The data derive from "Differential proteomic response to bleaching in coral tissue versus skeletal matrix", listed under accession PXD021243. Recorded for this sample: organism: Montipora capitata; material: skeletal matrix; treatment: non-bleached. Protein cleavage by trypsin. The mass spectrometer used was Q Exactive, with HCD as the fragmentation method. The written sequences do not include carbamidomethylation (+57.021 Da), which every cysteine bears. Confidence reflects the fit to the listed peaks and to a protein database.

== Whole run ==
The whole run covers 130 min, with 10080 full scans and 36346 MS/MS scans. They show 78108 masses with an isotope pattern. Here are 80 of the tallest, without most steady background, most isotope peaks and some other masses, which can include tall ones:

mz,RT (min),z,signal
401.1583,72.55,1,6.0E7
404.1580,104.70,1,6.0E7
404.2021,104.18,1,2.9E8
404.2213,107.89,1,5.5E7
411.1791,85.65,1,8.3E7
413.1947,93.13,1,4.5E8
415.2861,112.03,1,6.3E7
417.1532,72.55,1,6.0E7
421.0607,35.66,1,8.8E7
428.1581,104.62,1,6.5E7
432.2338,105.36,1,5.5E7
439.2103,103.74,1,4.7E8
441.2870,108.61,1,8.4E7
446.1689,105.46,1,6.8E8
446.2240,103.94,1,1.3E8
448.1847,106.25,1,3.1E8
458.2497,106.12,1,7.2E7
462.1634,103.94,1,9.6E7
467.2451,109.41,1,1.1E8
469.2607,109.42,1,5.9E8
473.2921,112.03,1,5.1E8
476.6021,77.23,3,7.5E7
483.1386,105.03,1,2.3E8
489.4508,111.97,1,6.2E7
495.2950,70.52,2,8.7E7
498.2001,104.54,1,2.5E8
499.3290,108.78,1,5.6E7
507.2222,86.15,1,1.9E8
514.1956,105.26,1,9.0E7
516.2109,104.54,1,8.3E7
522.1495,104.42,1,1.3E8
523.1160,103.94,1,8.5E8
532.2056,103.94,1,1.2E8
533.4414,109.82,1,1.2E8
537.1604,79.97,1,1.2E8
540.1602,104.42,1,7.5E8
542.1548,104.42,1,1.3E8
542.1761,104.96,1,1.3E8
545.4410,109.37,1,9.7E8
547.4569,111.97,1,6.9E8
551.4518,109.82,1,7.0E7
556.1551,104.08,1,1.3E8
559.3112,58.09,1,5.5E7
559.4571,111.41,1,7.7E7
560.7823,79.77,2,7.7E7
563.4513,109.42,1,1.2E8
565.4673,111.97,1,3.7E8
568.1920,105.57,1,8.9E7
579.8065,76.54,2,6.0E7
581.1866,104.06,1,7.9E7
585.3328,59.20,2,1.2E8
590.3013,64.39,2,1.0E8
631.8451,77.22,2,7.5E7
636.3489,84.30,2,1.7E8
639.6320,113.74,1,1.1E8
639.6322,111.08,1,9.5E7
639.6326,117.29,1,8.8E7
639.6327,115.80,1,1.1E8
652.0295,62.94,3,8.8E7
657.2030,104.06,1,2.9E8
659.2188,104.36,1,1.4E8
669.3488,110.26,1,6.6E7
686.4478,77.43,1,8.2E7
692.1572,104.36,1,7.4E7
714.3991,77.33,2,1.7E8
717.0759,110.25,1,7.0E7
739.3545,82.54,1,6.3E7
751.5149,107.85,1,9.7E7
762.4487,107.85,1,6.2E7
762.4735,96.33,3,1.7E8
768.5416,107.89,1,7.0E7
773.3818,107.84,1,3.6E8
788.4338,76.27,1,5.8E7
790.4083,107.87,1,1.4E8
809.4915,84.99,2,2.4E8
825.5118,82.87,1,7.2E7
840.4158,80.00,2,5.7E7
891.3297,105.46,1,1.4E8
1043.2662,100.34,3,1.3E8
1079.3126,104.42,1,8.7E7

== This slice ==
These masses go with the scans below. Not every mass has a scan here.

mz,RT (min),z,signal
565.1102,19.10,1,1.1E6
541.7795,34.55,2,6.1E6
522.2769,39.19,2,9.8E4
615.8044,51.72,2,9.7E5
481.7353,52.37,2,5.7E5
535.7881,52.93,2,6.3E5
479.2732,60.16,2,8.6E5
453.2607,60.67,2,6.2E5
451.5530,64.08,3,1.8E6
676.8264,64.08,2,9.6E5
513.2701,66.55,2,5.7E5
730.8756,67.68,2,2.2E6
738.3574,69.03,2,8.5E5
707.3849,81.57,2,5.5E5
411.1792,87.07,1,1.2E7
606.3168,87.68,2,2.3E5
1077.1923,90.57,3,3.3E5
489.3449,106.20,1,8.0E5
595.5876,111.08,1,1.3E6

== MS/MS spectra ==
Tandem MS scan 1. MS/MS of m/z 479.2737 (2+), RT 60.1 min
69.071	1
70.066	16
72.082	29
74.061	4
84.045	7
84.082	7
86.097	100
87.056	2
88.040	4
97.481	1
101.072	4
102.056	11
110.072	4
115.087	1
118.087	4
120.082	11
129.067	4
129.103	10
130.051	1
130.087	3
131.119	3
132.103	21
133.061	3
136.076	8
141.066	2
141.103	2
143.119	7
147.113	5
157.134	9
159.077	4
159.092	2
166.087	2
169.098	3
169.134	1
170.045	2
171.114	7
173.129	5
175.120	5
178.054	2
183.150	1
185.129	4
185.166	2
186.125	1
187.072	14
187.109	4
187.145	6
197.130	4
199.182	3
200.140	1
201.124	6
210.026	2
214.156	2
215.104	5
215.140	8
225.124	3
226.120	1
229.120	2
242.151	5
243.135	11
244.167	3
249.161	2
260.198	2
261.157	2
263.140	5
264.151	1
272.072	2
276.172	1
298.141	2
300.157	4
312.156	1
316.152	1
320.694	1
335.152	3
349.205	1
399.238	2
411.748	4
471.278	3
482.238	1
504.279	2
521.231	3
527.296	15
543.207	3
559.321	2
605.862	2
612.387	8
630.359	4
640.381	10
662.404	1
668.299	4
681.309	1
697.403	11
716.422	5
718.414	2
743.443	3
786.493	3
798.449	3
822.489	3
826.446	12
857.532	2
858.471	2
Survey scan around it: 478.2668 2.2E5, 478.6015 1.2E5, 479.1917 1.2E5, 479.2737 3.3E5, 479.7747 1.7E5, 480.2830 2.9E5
Annotation: y1 147.113, y3 261.157, y6 559.321, y7 630.359, y8 743.443, y9 858.471, b2 215.104, y1-H2O 129.103, y1-NH3 130.087, y2-H2O 186.125, a2 187.109, int(ALG) 242.151, int(DLA) 300.157, imm V 72.082, imm K-NH3 84.082, imm L/I 86.097, imm N 87.056, imm D 88.040
Peptide: VDLANALGGK (fairly confident, 85%)

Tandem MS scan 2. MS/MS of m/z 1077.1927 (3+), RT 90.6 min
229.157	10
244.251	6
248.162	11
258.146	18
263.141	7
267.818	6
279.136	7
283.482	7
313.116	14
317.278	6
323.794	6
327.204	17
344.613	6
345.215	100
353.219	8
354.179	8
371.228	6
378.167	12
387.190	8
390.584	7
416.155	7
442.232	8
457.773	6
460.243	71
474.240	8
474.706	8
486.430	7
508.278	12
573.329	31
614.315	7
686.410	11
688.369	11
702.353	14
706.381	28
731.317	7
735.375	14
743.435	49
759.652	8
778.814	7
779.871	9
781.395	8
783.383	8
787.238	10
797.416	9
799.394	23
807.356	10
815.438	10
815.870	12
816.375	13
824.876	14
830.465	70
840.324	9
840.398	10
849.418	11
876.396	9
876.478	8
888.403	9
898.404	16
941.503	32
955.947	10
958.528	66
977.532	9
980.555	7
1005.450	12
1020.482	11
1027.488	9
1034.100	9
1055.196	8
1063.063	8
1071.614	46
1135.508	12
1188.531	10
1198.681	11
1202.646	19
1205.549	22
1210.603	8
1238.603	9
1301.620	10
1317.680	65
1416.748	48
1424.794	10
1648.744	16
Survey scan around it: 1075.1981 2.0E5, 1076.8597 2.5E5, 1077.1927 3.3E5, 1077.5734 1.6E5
Annotation: y2 248.162, y3 345.215, y4 460.243, y5 573.329, y6 686.410, y7 743.435, b3 258.146, y3-H2O 327.204, y4-H2O 442.232, int(YVD) 378.167
Peptide: VASMEGNQGYDALNNTYVDMIQAGIIDPTK isolated at M+1 (tentative, 50%)

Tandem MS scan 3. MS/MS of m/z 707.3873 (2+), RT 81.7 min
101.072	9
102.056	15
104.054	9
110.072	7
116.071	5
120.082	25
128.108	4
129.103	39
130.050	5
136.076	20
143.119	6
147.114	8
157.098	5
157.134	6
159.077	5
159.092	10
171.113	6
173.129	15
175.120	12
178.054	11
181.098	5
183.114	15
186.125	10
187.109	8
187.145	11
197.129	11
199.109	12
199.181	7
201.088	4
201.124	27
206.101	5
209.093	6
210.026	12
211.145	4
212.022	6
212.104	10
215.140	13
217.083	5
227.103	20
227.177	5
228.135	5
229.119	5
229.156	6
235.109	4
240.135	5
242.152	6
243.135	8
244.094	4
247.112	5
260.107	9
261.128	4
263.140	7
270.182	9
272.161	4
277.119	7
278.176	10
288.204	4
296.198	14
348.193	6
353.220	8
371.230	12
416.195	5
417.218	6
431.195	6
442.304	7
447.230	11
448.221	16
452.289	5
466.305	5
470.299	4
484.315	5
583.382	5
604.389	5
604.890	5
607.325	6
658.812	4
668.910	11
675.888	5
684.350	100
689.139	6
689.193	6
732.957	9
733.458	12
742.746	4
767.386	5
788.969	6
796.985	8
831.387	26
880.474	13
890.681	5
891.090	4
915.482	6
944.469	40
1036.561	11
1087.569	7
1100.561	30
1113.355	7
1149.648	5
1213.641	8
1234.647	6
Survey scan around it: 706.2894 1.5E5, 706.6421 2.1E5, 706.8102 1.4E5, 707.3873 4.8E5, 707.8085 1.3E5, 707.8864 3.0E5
Annotation: y1 175.120, y5 684.350, y6 831.387, y6²⁺ 416.195, y7 944.469, y9 1100.561, y10 1213.641, y10²⁺ 607.325, b2 201.124, b4 371.230, b5 470.299, b6 583.382, y6-CH4SO 767.386, y7-CH4SO 880.474, y9-CH4SO 1036.561, y10-CH4SO 1149.648, b2-H2O 183.114, b3-H2O 296.198, b4-H2O 353.220, b5-H2O 452.289, a2 173.129, a5 442.304, int(LGV) 270.182, int(TLG) 272.161, int(GVLM(ox)) 417.218, imm E 102.056, imm M 104.054, imm W 159.092
Peptide: VTLGVLM(ox)PPWER (confident, 99%)

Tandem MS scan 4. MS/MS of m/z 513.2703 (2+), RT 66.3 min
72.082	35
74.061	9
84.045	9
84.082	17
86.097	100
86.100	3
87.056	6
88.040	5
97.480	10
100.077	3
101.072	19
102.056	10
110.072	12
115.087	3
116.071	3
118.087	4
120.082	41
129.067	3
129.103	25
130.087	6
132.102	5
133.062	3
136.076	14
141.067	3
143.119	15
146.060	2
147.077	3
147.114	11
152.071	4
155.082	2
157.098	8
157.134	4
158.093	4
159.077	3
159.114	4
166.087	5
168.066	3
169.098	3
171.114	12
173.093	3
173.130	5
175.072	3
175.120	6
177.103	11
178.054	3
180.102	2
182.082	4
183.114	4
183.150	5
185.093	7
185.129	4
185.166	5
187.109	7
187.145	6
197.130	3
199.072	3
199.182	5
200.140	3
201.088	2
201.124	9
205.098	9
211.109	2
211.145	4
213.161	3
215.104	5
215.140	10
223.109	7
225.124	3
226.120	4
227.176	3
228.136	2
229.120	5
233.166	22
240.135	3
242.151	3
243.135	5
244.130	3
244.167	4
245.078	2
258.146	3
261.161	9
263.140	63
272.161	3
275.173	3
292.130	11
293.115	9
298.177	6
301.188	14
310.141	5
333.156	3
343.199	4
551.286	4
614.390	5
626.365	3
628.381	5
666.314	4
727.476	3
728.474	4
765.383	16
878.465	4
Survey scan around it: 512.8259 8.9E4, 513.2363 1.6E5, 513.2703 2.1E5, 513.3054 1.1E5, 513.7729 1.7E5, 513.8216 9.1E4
Annotation: y1 147.114, y2 275.173, y4 551.286, y5 666.314, y6 765.383, y7 878.465, b2 261.161, y1-H2O 129.103, y1-NH3 130.087, y2-NH3 258.146, a2 233.166, imm V 72.082, imm E-H2O 84.045, imm K-NH3 84.082, imm L/I 86.097, imm D 88.040, imm Q 101.072, imm E 102.056, imm F 120.082
Peptide: FLVDEFQK (fairly confident, 90%)

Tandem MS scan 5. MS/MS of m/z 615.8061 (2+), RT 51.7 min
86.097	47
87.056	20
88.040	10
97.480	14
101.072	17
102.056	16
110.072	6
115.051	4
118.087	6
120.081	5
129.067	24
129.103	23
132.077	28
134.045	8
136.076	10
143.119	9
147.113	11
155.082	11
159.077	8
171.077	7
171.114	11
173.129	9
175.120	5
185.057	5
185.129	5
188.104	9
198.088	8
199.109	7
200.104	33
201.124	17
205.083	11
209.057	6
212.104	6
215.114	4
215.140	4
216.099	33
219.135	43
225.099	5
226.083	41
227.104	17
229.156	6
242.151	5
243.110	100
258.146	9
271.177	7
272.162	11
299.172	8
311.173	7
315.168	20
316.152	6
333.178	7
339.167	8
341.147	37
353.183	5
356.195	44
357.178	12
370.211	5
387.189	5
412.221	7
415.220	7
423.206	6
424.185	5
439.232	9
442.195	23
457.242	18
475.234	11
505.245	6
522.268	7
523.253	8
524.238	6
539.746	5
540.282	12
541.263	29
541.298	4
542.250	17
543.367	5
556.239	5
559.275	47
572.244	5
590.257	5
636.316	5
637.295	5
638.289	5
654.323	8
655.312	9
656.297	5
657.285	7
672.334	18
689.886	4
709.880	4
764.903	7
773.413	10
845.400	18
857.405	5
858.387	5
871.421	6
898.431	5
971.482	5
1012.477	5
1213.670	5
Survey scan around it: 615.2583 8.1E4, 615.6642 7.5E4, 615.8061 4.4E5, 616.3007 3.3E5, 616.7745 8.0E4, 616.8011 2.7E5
Annotation: y1 118.087, y2 219.135, y3 333.178, y5 559.275, b2 243.110, b3 356.195, b4 457.242, b6 672.334, b8 898.431, b9 1012.477, y2-H2O 201.124, y3-H2O 315.168, y3-NH3 316.152, y5-NH3 542.250, y6-NH3 656.297, y8-H2O 857.405, y8-NH3 858.387, b2-H2O 225.099, b2-NH3 226.083, b3-NH3 339.167, b4-H2O 439.232, b5-H2O 540.282, b5-NH3 541.263, b6-H2O 654.323, b6-NH3 655.312, a1 87.056, a2 215.114, int(TN-CO) 188.104, int(TN-H2O) 198.088, int(PE-CO) 199.109, int(NP) 212.104, int(LT) 215.140, int(TN) 216.099, int(PE) 227.104, int(QL) 242.151, int(NPE) 341.147, int(TNPE) 442.195, imm L/I 86.097, imm Q 101.072, imm E 102.056
Peptide: NQLTTNPENTV (confident, 99%)

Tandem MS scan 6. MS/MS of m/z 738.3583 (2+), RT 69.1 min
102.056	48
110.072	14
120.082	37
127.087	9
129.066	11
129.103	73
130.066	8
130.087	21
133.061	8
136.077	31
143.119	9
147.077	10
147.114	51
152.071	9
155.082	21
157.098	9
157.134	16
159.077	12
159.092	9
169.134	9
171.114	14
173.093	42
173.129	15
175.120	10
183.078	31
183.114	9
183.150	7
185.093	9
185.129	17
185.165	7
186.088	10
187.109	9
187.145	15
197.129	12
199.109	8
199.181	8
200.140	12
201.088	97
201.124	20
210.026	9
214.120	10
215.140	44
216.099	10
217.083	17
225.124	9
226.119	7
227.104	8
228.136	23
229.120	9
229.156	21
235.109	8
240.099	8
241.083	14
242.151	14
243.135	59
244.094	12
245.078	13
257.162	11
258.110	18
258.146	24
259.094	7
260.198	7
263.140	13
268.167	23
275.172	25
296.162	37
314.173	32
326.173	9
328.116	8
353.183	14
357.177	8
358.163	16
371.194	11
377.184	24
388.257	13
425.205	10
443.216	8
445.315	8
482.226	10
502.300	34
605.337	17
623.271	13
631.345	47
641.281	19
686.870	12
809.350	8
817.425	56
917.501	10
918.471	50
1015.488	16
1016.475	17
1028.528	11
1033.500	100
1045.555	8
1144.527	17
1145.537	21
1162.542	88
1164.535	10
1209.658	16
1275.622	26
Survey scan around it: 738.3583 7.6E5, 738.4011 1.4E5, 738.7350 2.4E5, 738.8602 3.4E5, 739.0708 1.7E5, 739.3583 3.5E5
Annotation: y1 147.114, y2 275.172, y3 388.257, y4 502.300, y5 631.345, y6 817.425, y7 918.471, y8 1033.500, y9 1162.542, y10 1275.622, b2 201.088, b3 314.173, b4 443.216, y1-H2O 129.103, y1-NH3 130.087, y2-H2O 257.162, y2-NH3 258.146, y8-H2O 1015.488, y8-NH3 1016.475, y9-H2O 1144.527, b2-H2O 183.078, b3-H2O 296.162, b4-H2O 425.205, b6-H2O 641.281, a1 102.056, a2 173.093, int(AL-CO) 157.134, int(AL) 185.129, int(NL-CO) 200.140, int(LE-CO) 215.140, int(EN-CO) 216.099, int(DT) 217.083, int(LE-H2O) 225.124, int(NL) 228.136, int(LQ) 242.151, int(LE) 243.135, int(EN) 244.094, int(ED) 245.078, int(ENL) 357.177, int(LED) 358.163, imm W 159.092, y9-H2O M+1 1145.537
Peptide: EALEDTWENLQK (confident, 99%)

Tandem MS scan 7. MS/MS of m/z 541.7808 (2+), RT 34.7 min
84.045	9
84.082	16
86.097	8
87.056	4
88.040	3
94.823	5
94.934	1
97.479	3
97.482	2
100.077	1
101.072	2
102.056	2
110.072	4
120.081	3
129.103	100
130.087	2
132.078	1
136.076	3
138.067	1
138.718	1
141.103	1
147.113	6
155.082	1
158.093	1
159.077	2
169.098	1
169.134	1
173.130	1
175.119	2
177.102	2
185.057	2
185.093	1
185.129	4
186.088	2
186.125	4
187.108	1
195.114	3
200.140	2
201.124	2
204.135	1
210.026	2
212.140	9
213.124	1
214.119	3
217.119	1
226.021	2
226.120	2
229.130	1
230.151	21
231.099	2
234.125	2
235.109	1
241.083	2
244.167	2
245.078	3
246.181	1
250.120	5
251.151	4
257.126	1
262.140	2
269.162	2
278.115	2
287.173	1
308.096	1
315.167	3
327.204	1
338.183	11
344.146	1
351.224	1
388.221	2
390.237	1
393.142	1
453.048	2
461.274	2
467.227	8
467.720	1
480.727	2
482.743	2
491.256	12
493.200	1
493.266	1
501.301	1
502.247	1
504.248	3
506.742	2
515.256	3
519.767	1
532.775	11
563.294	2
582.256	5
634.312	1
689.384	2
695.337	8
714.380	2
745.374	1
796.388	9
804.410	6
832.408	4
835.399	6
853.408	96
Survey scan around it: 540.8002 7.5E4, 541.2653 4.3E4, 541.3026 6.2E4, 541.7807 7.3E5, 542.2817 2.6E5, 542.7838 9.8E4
Annotation: y1 175.119, y2 338.183, y3 467.227, y4 582.256, y5 695.337, y6 796.388, y7 853.408, y8²⁺ 491.256, b2 230.151, b3 287.173, b4 388.221, b5 501.301, b7 745.374, y1-NH3 158.093, y7-H2O 835.399, y8-NH3²⁺ 482.743, b2-H2O 212.140, b2-NH3 213.124, b3-H2O 269.162, parent-H2O²⁺ 532.775, int(GT) 159.077, int(KG) 186.125, int(DE) 245.078, imm E-H2O 84.045, imm K-NH3 84.082, imm L/I 86.097, imm D 88.040, imm E 102.056, imm Y 136.076
Peptide: TKGTLDEYR (confident, 99%)

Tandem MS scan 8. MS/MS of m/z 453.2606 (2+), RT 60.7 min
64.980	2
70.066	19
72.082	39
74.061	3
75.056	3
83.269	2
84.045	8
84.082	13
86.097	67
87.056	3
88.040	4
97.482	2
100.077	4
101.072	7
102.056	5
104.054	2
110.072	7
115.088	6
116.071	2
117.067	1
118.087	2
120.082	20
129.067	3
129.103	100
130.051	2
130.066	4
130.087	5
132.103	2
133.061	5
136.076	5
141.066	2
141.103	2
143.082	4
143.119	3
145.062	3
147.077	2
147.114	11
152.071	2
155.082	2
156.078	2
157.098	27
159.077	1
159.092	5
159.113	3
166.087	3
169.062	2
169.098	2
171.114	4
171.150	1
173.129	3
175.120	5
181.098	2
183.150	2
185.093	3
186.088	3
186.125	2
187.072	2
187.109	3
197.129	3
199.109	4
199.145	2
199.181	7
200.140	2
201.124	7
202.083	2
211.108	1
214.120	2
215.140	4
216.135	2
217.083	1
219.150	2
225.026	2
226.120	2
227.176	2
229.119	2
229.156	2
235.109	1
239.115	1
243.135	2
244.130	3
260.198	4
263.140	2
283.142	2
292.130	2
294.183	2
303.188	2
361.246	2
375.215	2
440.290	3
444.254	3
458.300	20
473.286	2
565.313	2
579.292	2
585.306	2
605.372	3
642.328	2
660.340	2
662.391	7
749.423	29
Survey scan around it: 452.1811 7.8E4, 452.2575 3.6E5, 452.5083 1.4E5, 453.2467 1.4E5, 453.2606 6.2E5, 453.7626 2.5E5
Annotation: y1 147.114, y2 260.198, y3 361.246, y4 458.300, y5 605.372, y5²⁺ 303.188, y6 662.391, y7 749.423, y7²⁺ 375.215, b2 157.098, b3 244.130, y1-NH3 130.087, y4-H2O 440.290, y5-H2O²⁺ 294.183, b3-H2O 226.120, b4-H2O 283.142, a2 129.103, a3 216.135, parent-H2O²⁺ 444.254, int(SG-CO) 117.067, int(SG) 145.062, int(VS-CO) 159.113, int(VS-H2O) 169.098, int(PT-CO) 171.114, int(PT-H2O) 181.098, int(VS) 187.109, int(TL-H2O) 197.129, int(PT) 199.109, int(TL) 215.140, int(SGF) 292.130, imm P 70.066, imm V 72.082, imm T 74.061, imm K-NH3 84.082, imm L/I 86.097, imm F 120.082
Peptide: GVSGFPTLK (tentative, 50%) or GVSGFPTIK (tentative, 50%)

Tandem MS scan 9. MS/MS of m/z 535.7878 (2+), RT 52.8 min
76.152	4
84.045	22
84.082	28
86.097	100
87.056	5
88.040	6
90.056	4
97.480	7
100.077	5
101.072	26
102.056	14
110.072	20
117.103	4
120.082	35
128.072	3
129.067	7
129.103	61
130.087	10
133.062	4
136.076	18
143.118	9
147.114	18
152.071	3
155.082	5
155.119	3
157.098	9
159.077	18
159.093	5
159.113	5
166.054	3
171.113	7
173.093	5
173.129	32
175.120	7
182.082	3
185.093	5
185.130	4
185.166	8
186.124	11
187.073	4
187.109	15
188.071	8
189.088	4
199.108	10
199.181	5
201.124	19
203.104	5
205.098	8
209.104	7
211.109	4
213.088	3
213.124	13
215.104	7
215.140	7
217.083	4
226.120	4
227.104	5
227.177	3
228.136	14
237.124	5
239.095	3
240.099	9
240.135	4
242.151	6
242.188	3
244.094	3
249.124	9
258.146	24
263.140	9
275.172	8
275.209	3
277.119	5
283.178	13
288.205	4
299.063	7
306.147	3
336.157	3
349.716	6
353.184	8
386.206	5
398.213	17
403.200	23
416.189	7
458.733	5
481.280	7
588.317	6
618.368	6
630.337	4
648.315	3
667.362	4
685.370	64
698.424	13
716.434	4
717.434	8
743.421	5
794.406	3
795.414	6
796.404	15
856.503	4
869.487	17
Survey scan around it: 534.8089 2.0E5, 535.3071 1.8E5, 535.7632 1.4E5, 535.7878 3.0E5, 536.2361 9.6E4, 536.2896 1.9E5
Annotation: y1 205.098, y2 306.147, y3 403.200, y5 588.317, y6 685.370, b2 159.077, b3 258.146, b4 386.206, y6-H2O 667.362, y7-H2O 795.414, y7-NH3 796.404, y7-H2O²⁺ 398.213, b3-H2O 240.135, imm Q-NH3 84.045, imm K-NH3 84.082, imm Q 101.072, imm W 159.093
Peptide: TGVQPGKPTW (confident, 99%)

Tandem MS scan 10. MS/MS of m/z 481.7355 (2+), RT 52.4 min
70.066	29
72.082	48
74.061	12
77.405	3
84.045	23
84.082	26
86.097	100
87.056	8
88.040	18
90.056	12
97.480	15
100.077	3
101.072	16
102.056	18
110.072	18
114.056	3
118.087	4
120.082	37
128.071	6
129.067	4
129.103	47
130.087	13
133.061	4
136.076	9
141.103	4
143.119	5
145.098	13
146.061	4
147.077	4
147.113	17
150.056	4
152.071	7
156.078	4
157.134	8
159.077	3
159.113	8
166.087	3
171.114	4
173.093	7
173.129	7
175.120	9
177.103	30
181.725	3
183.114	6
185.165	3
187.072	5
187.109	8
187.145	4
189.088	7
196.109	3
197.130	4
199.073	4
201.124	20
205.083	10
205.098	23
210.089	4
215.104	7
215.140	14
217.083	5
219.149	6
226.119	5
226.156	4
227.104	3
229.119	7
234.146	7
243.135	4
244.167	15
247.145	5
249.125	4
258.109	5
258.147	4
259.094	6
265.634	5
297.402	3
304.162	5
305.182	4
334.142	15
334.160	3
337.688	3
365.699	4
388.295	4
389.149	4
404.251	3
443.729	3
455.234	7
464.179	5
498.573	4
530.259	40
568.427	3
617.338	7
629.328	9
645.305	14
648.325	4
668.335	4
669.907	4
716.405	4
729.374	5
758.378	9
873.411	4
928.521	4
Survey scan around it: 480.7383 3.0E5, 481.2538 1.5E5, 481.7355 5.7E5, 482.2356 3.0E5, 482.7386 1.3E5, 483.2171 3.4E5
Annotation: y1 175.120, y2 304.162, y4²⁺ 265.634, y5 629.328, y6 758.378, b2 205.098, b3 334.142, b5 530.259, a2 177.103, imm P 70.066, imm V 72.082, imm E-H2O 84.045, imm E 102.056, imm F 120.082
Peptide: GFEVPEER (fairly confident, 95%)

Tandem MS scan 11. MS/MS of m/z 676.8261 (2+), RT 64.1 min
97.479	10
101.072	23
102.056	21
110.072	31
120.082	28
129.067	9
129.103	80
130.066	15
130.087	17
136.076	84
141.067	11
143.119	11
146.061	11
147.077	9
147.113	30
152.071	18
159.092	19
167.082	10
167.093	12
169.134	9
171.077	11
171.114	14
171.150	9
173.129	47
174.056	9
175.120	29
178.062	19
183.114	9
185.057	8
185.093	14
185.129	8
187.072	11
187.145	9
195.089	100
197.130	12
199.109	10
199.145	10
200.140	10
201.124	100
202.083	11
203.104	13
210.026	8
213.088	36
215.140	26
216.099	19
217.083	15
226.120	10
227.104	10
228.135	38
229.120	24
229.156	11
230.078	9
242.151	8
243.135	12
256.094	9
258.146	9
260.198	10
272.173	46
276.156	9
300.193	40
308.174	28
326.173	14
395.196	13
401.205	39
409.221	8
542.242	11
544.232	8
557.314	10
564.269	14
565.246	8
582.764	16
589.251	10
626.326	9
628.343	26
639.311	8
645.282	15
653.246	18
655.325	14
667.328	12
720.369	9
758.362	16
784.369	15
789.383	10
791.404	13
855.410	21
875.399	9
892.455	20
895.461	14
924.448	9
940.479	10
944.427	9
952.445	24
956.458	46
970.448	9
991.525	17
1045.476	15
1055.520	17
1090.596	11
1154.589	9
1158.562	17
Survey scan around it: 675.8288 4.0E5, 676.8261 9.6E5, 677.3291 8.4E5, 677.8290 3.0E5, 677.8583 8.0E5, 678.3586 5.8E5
Annotation: y4 401.205, y5 564.269, y8 944.427, y9 1045.476, y10 1158.562, b2 195.089, b3 308.174, b4 409.221, b7 789.383, b7²⁺ 395.196, b8 952.445, b10²⁺ 582.764, b11²⁺ 639.311, y2-H2O 171.114, a2 167.093, a8 924.448, int(PDL) 326.173, int(WGHY) 544.232, imm H 110.072, imm Y 136.076, imm W 159.092
Peptide: GHLTWGHYPDLG (confident, 99%)

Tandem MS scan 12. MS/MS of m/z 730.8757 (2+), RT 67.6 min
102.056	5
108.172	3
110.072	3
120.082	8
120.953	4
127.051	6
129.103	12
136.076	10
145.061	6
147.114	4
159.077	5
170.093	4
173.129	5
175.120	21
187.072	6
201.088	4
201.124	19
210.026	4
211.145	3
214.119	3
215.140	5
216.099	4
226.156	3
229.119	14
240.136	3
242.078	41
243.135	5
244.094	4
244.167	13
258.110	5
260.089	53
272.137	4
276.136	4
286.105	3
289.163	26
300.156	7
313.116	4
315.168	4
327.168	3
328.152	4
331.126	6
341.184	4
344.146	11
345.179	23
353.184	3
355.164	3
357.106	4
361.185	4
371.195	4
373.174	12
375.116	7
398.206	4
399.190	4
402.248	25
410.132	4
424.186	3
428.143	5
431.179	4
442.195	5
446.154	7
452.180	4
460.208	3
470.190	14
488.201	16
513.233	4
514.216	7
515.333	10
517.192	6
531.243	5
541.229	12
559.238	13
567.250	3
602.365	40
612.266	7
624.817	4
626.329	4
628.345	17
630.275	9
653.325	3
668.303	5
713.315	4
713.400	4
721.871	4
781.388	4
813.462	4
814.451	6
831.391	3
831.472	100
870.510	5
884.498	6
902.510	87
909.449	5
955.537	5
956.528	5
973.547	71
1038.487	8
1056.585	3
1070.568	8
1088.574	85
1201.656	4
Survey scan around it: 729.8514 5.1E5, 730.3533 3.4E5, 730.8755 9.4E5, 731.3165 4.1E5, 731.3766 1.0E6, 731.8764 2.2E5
Annotation: y1 175.120, y2 289.163, y3 402.248, y4 515.333, y5 602.365, y7 831.472, y8 902.510, y9 973.547, y10 1088.574, y11 1201.656, b2 145.061, b3 260.089, b4 373.174, b5 488.201, b6 559.238, b7 630.275, y2-NH3 272.137, y6-NH3 713.400, y7-H2O 813.462, y7-NH3 814.451, y8-H2O 884.498, y9-H2O 955.537, y9-NH3 956.528, y10-H2O 1070.568, b2-H2O 127.051, b3-H2O 242.078, b4-H2O 355.164, b5-H2O 470.190, b6-H2O 541.229, b7-H2O 612.266, b8-H2O 713.315, a4 345.179, a5 460.208, a6 531.243, parent-H2O²⁺ 721.871, int(DA-CO) 159.077, int(SL-CO) 173.129, int(DA) 187.072, int(SL) 201.124, int(QS) 216.099, int(DL) 229.119, int(DAA) 258.110, int(LDA) 300.156, int(DLD) 344.146, int(LDAA) 371.195, int(SDLD) 431.179
Peptide: GSDLDAATQSLLNR (confident, 99%)

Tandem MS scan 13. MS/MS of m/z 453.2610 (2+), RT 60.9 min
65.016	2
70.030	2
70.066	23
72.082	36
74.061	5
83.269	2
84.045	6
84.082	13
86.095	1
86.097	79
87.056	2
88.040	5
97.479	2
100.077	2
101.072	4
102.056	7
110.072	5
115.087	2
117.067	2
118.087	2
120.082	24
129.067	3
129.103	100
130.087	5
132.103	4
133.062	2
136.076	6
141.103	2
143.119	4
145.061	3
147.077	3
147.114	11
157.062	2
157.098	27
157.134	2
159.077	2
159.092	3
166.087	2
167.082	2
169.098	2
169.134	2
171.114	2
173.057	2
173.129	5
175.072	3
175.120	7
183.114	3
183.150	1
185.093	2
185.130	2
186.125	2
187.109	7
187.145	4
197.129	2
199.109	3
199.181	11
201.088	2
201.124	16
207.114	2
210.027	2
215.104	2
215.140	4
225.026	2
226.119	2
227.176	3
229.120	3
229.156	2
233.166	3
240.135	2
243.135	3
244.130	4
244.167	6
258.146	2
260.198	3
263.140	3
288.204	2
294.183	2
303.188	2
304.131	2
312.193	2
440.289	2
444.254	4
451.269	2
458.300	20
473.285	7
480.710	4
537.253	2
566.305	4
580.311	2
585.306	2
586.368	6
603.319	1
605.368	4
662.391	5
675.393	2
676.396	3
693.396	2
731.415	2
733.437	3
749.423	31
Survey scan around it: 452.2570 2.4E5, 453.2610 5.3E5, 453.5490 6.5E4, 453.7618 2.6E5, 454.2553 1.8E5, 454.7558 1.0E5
Annotation: y1 147.114, y2 260.198, y4 458.300, y5 605.368, y5²⁺ 303.188, y6 662.391, y7 749.423, b2 157.098, b3 244.130, y1-NH3 130.087, y4-H2O 440.289, y5-H2O²⁺ 294.183, y7-H2O 731.415, b3-H2O 226.119, a2 129.103, parent-H2O²⁺ 444.254, int(SG-CO) 117.067, int(SG) 145.061, int(VS-H2O) 169.098, int(PT-CO) 171.114, int(VS) 187.109, int(TL-CO) 187.145, int(TL-H2O) 197.129, int(PT) 199.109, int(TL) 215.140, int(PTL) 312.193, imm P 70.066, imm V 72.082, imm T 74.061, imm K-NH3 84.082, imm L/I 86.097, imm F 120.082
Peptide: GVSGFPTLK (tentative, 50%) or GVSGFPTIK (tentative, 50%)

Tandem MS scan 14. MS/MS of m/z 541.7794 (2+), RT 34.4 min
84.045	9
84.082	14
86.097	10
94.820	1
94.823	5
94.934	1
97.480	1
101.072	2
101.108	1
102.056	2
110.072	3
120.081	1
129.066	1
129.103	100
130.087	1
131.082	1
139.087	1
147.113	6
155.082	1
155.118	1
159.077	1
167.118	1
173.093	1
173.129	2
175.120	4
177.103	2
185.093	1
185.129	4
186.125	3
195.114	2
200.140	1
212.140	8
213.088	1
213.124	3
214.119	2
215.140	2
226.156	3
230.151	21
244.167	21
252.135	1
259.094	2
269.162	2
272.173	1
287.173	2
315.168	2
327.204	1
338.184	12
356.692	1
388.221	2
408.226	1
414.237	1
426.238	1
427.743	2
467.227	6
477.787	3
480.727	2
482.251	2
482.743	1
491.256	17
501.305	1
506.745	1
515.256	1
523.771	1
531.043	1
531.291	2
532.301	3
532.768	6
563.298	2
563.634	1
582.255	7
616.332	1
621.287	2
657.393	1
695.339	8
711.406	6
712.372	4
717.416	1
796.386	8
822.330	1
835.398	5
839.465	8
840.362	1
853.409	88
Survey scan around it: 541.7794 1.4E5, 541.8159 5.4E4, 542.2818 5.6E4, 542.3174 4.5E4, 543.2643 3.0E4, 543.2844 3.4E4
The same precursor as scan 7 and at about the same time. The peaks in common include that scan's y1, y2, y3, y4, y5, y6, y7 and y8²⁺.
Annotation: y1 175.120, y2 338.184, y3 467.227, y4 582.255, y5 695.339, y6 796.386, y7 853.409, y8²⁺ 491.256, b2 230.151, b3 287.173, b4 388.221, b5 501.305, b6 616.332, y7-H2O 835.398, y8-H2O²⁺ 482.251, y8-NH3²⁺ 482.743, b2-H2O 212.140, b2-NH3 213.124, b3-H2O 269.162, int(GT-CO) 131.082, int(GT) 159.077, int(KG) 186.125, int(TL) 215.140, imm E-H2O 84.045, imm K-NH3 84.082, imm L/I 86.097, imm K 101.108, imm E 102.056
Peptide: TKGTLDEYR (confident, 99%)

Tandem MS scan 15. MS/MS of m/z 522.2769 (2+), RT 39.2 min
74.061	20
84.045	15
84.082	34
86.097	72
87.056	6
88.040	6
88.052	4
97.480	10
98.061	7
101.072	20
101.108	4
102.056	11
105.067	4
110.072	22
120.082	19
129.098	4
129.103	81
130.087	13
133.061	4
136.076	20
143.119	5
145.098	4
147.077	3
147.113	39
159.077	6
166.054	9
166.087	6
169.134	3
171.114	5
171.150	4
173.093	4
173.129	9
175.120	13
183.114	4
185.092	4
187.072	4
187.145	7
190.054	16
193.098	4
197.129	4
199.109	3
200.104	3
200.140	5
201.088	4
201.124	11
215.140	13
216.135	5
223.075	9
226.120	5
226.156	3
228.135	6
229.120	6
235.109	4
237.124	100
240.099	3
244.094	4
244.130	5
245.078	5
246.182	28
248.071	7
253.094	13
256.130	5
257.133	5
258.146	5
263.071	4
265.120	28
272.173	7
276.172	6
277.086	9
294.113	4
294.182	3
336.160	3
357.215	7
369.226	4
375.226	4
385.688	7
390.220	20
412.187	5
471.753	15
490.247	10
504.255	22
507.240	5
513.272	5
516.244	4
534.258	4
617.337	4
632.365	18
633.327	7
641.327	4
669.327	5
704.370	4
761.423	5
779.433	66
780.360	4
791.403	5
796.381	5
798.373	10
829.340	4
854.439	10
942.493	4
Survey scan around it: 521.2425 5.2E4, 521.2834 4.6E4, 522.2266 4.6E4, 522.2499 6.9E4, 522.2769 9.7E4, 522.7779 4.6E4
Annotation: y1 147.113, y2 246.182, y3 375.226, y5 632.365, y6 779.433, y6²⁺ 390.220, y7 942.493, y7²⁺ 471.753, b2 265.120, b3 412.187, b5 669.327, b6 798.373, y1-H2O 129.103, y1-NH3 130.087, y3-H2O 357.215, y6-H2O 761.423, b6-H2O 780.360, a1 74.061, a2 237.124, a5 641.327, parent-H2O²⁺ 513.272, int(FKEE) 534.258, imm E-H2O 84.045, imm K-NH3 84.082, imm K 101.108, imm E 102.056, imm F 120.082, imm Y 136.076
Peptide: TYFKEEVK (confident, 98%)

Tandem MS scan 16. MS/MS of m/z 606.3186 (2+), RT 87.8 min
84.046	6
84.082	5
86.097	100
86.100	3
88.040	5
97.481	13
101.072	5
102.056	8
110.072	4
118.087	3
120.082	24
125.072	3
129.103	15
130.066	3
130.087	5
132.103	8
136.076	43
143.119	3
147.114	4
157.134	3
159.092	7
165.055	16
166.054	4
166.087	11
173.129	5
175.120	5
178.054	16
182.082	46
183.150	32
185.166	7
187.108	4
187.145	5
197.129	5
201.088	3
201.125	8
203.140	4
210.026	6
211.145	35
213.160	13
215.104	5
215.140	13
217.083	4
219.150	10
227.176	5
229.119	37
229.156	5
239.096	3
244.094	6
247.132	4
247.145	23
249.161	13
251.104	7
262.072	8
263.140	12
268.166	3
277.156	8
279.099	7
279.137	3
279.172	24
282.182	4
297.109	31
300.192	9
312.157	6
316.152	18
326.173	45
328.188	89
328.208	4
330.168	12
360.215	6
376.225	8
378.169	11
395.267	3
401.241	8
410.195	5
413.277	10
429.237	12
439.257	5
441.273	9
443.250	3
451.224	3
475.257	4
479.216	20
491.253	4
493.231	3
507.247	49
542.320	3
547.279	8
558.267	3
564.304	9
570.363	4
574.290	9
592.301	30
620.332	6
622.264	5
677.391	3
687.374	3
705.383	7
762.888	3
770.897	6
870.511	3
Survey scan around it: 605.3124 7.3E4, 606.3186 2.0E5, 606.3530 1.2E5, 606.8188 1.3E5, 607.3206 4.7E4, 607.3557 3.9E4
Annotation: y1 182.082, y2 297.109, y3 410.195, y4 507.247, y5 620.332, b2 215.140, b3 330.168, b4 429.237, b5 592.301, b6 705.383, y2-H2O 279.099, b2-H2O 197.129, b3-H2O 312.157, b5-H2O 574.290, b6-H2O 687.374, a2 187.145, a4 401.241, a5 564.304, a6 677.391, int(TDV) 316.152, int(PLD) 326.173, int(VYI) 376.225, int(DVY) 378.169, int(IPLD) 439.257, int(TDVY) 479.216, int(DVYI) 491.253, imm L/I 86.097, imm D 88.040, imm Y 136.076
Peptide: ITDVYIPLDY (confident, 99%)

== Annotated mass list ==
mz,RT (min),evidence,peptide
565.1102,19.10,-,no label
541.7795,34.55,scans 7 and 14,TKGTLDEYR
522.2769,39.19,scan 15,TYFKEEVK
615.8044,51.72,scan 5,NQLTTNPENTV
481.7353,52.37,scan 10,GFEVPEER
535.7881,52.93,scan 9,TGVQPGKPTW
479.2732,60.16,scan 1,VDLANALGGK
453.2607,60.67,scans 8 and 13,GVSGFPTLK (I or L uncertain)
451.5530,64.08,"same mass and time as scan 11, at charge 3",GHLTWGHYPDLG
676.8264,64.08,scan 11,GHLTWGHYPDLG
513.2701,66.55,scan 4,FLVDEFQK
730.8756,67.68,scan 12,GSDLDAATQSLLNR
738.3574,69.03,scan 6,EALEDTWENLQK
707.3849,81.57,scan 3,VTLGVLM(ox)PPWER
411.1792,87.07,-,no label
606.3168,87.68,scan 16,ITDVYIPLDY
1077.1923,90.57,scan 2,VASMEGNQGYDALNNTYVDMIQAGIIDPTK isolated at M+1 (uncertain)
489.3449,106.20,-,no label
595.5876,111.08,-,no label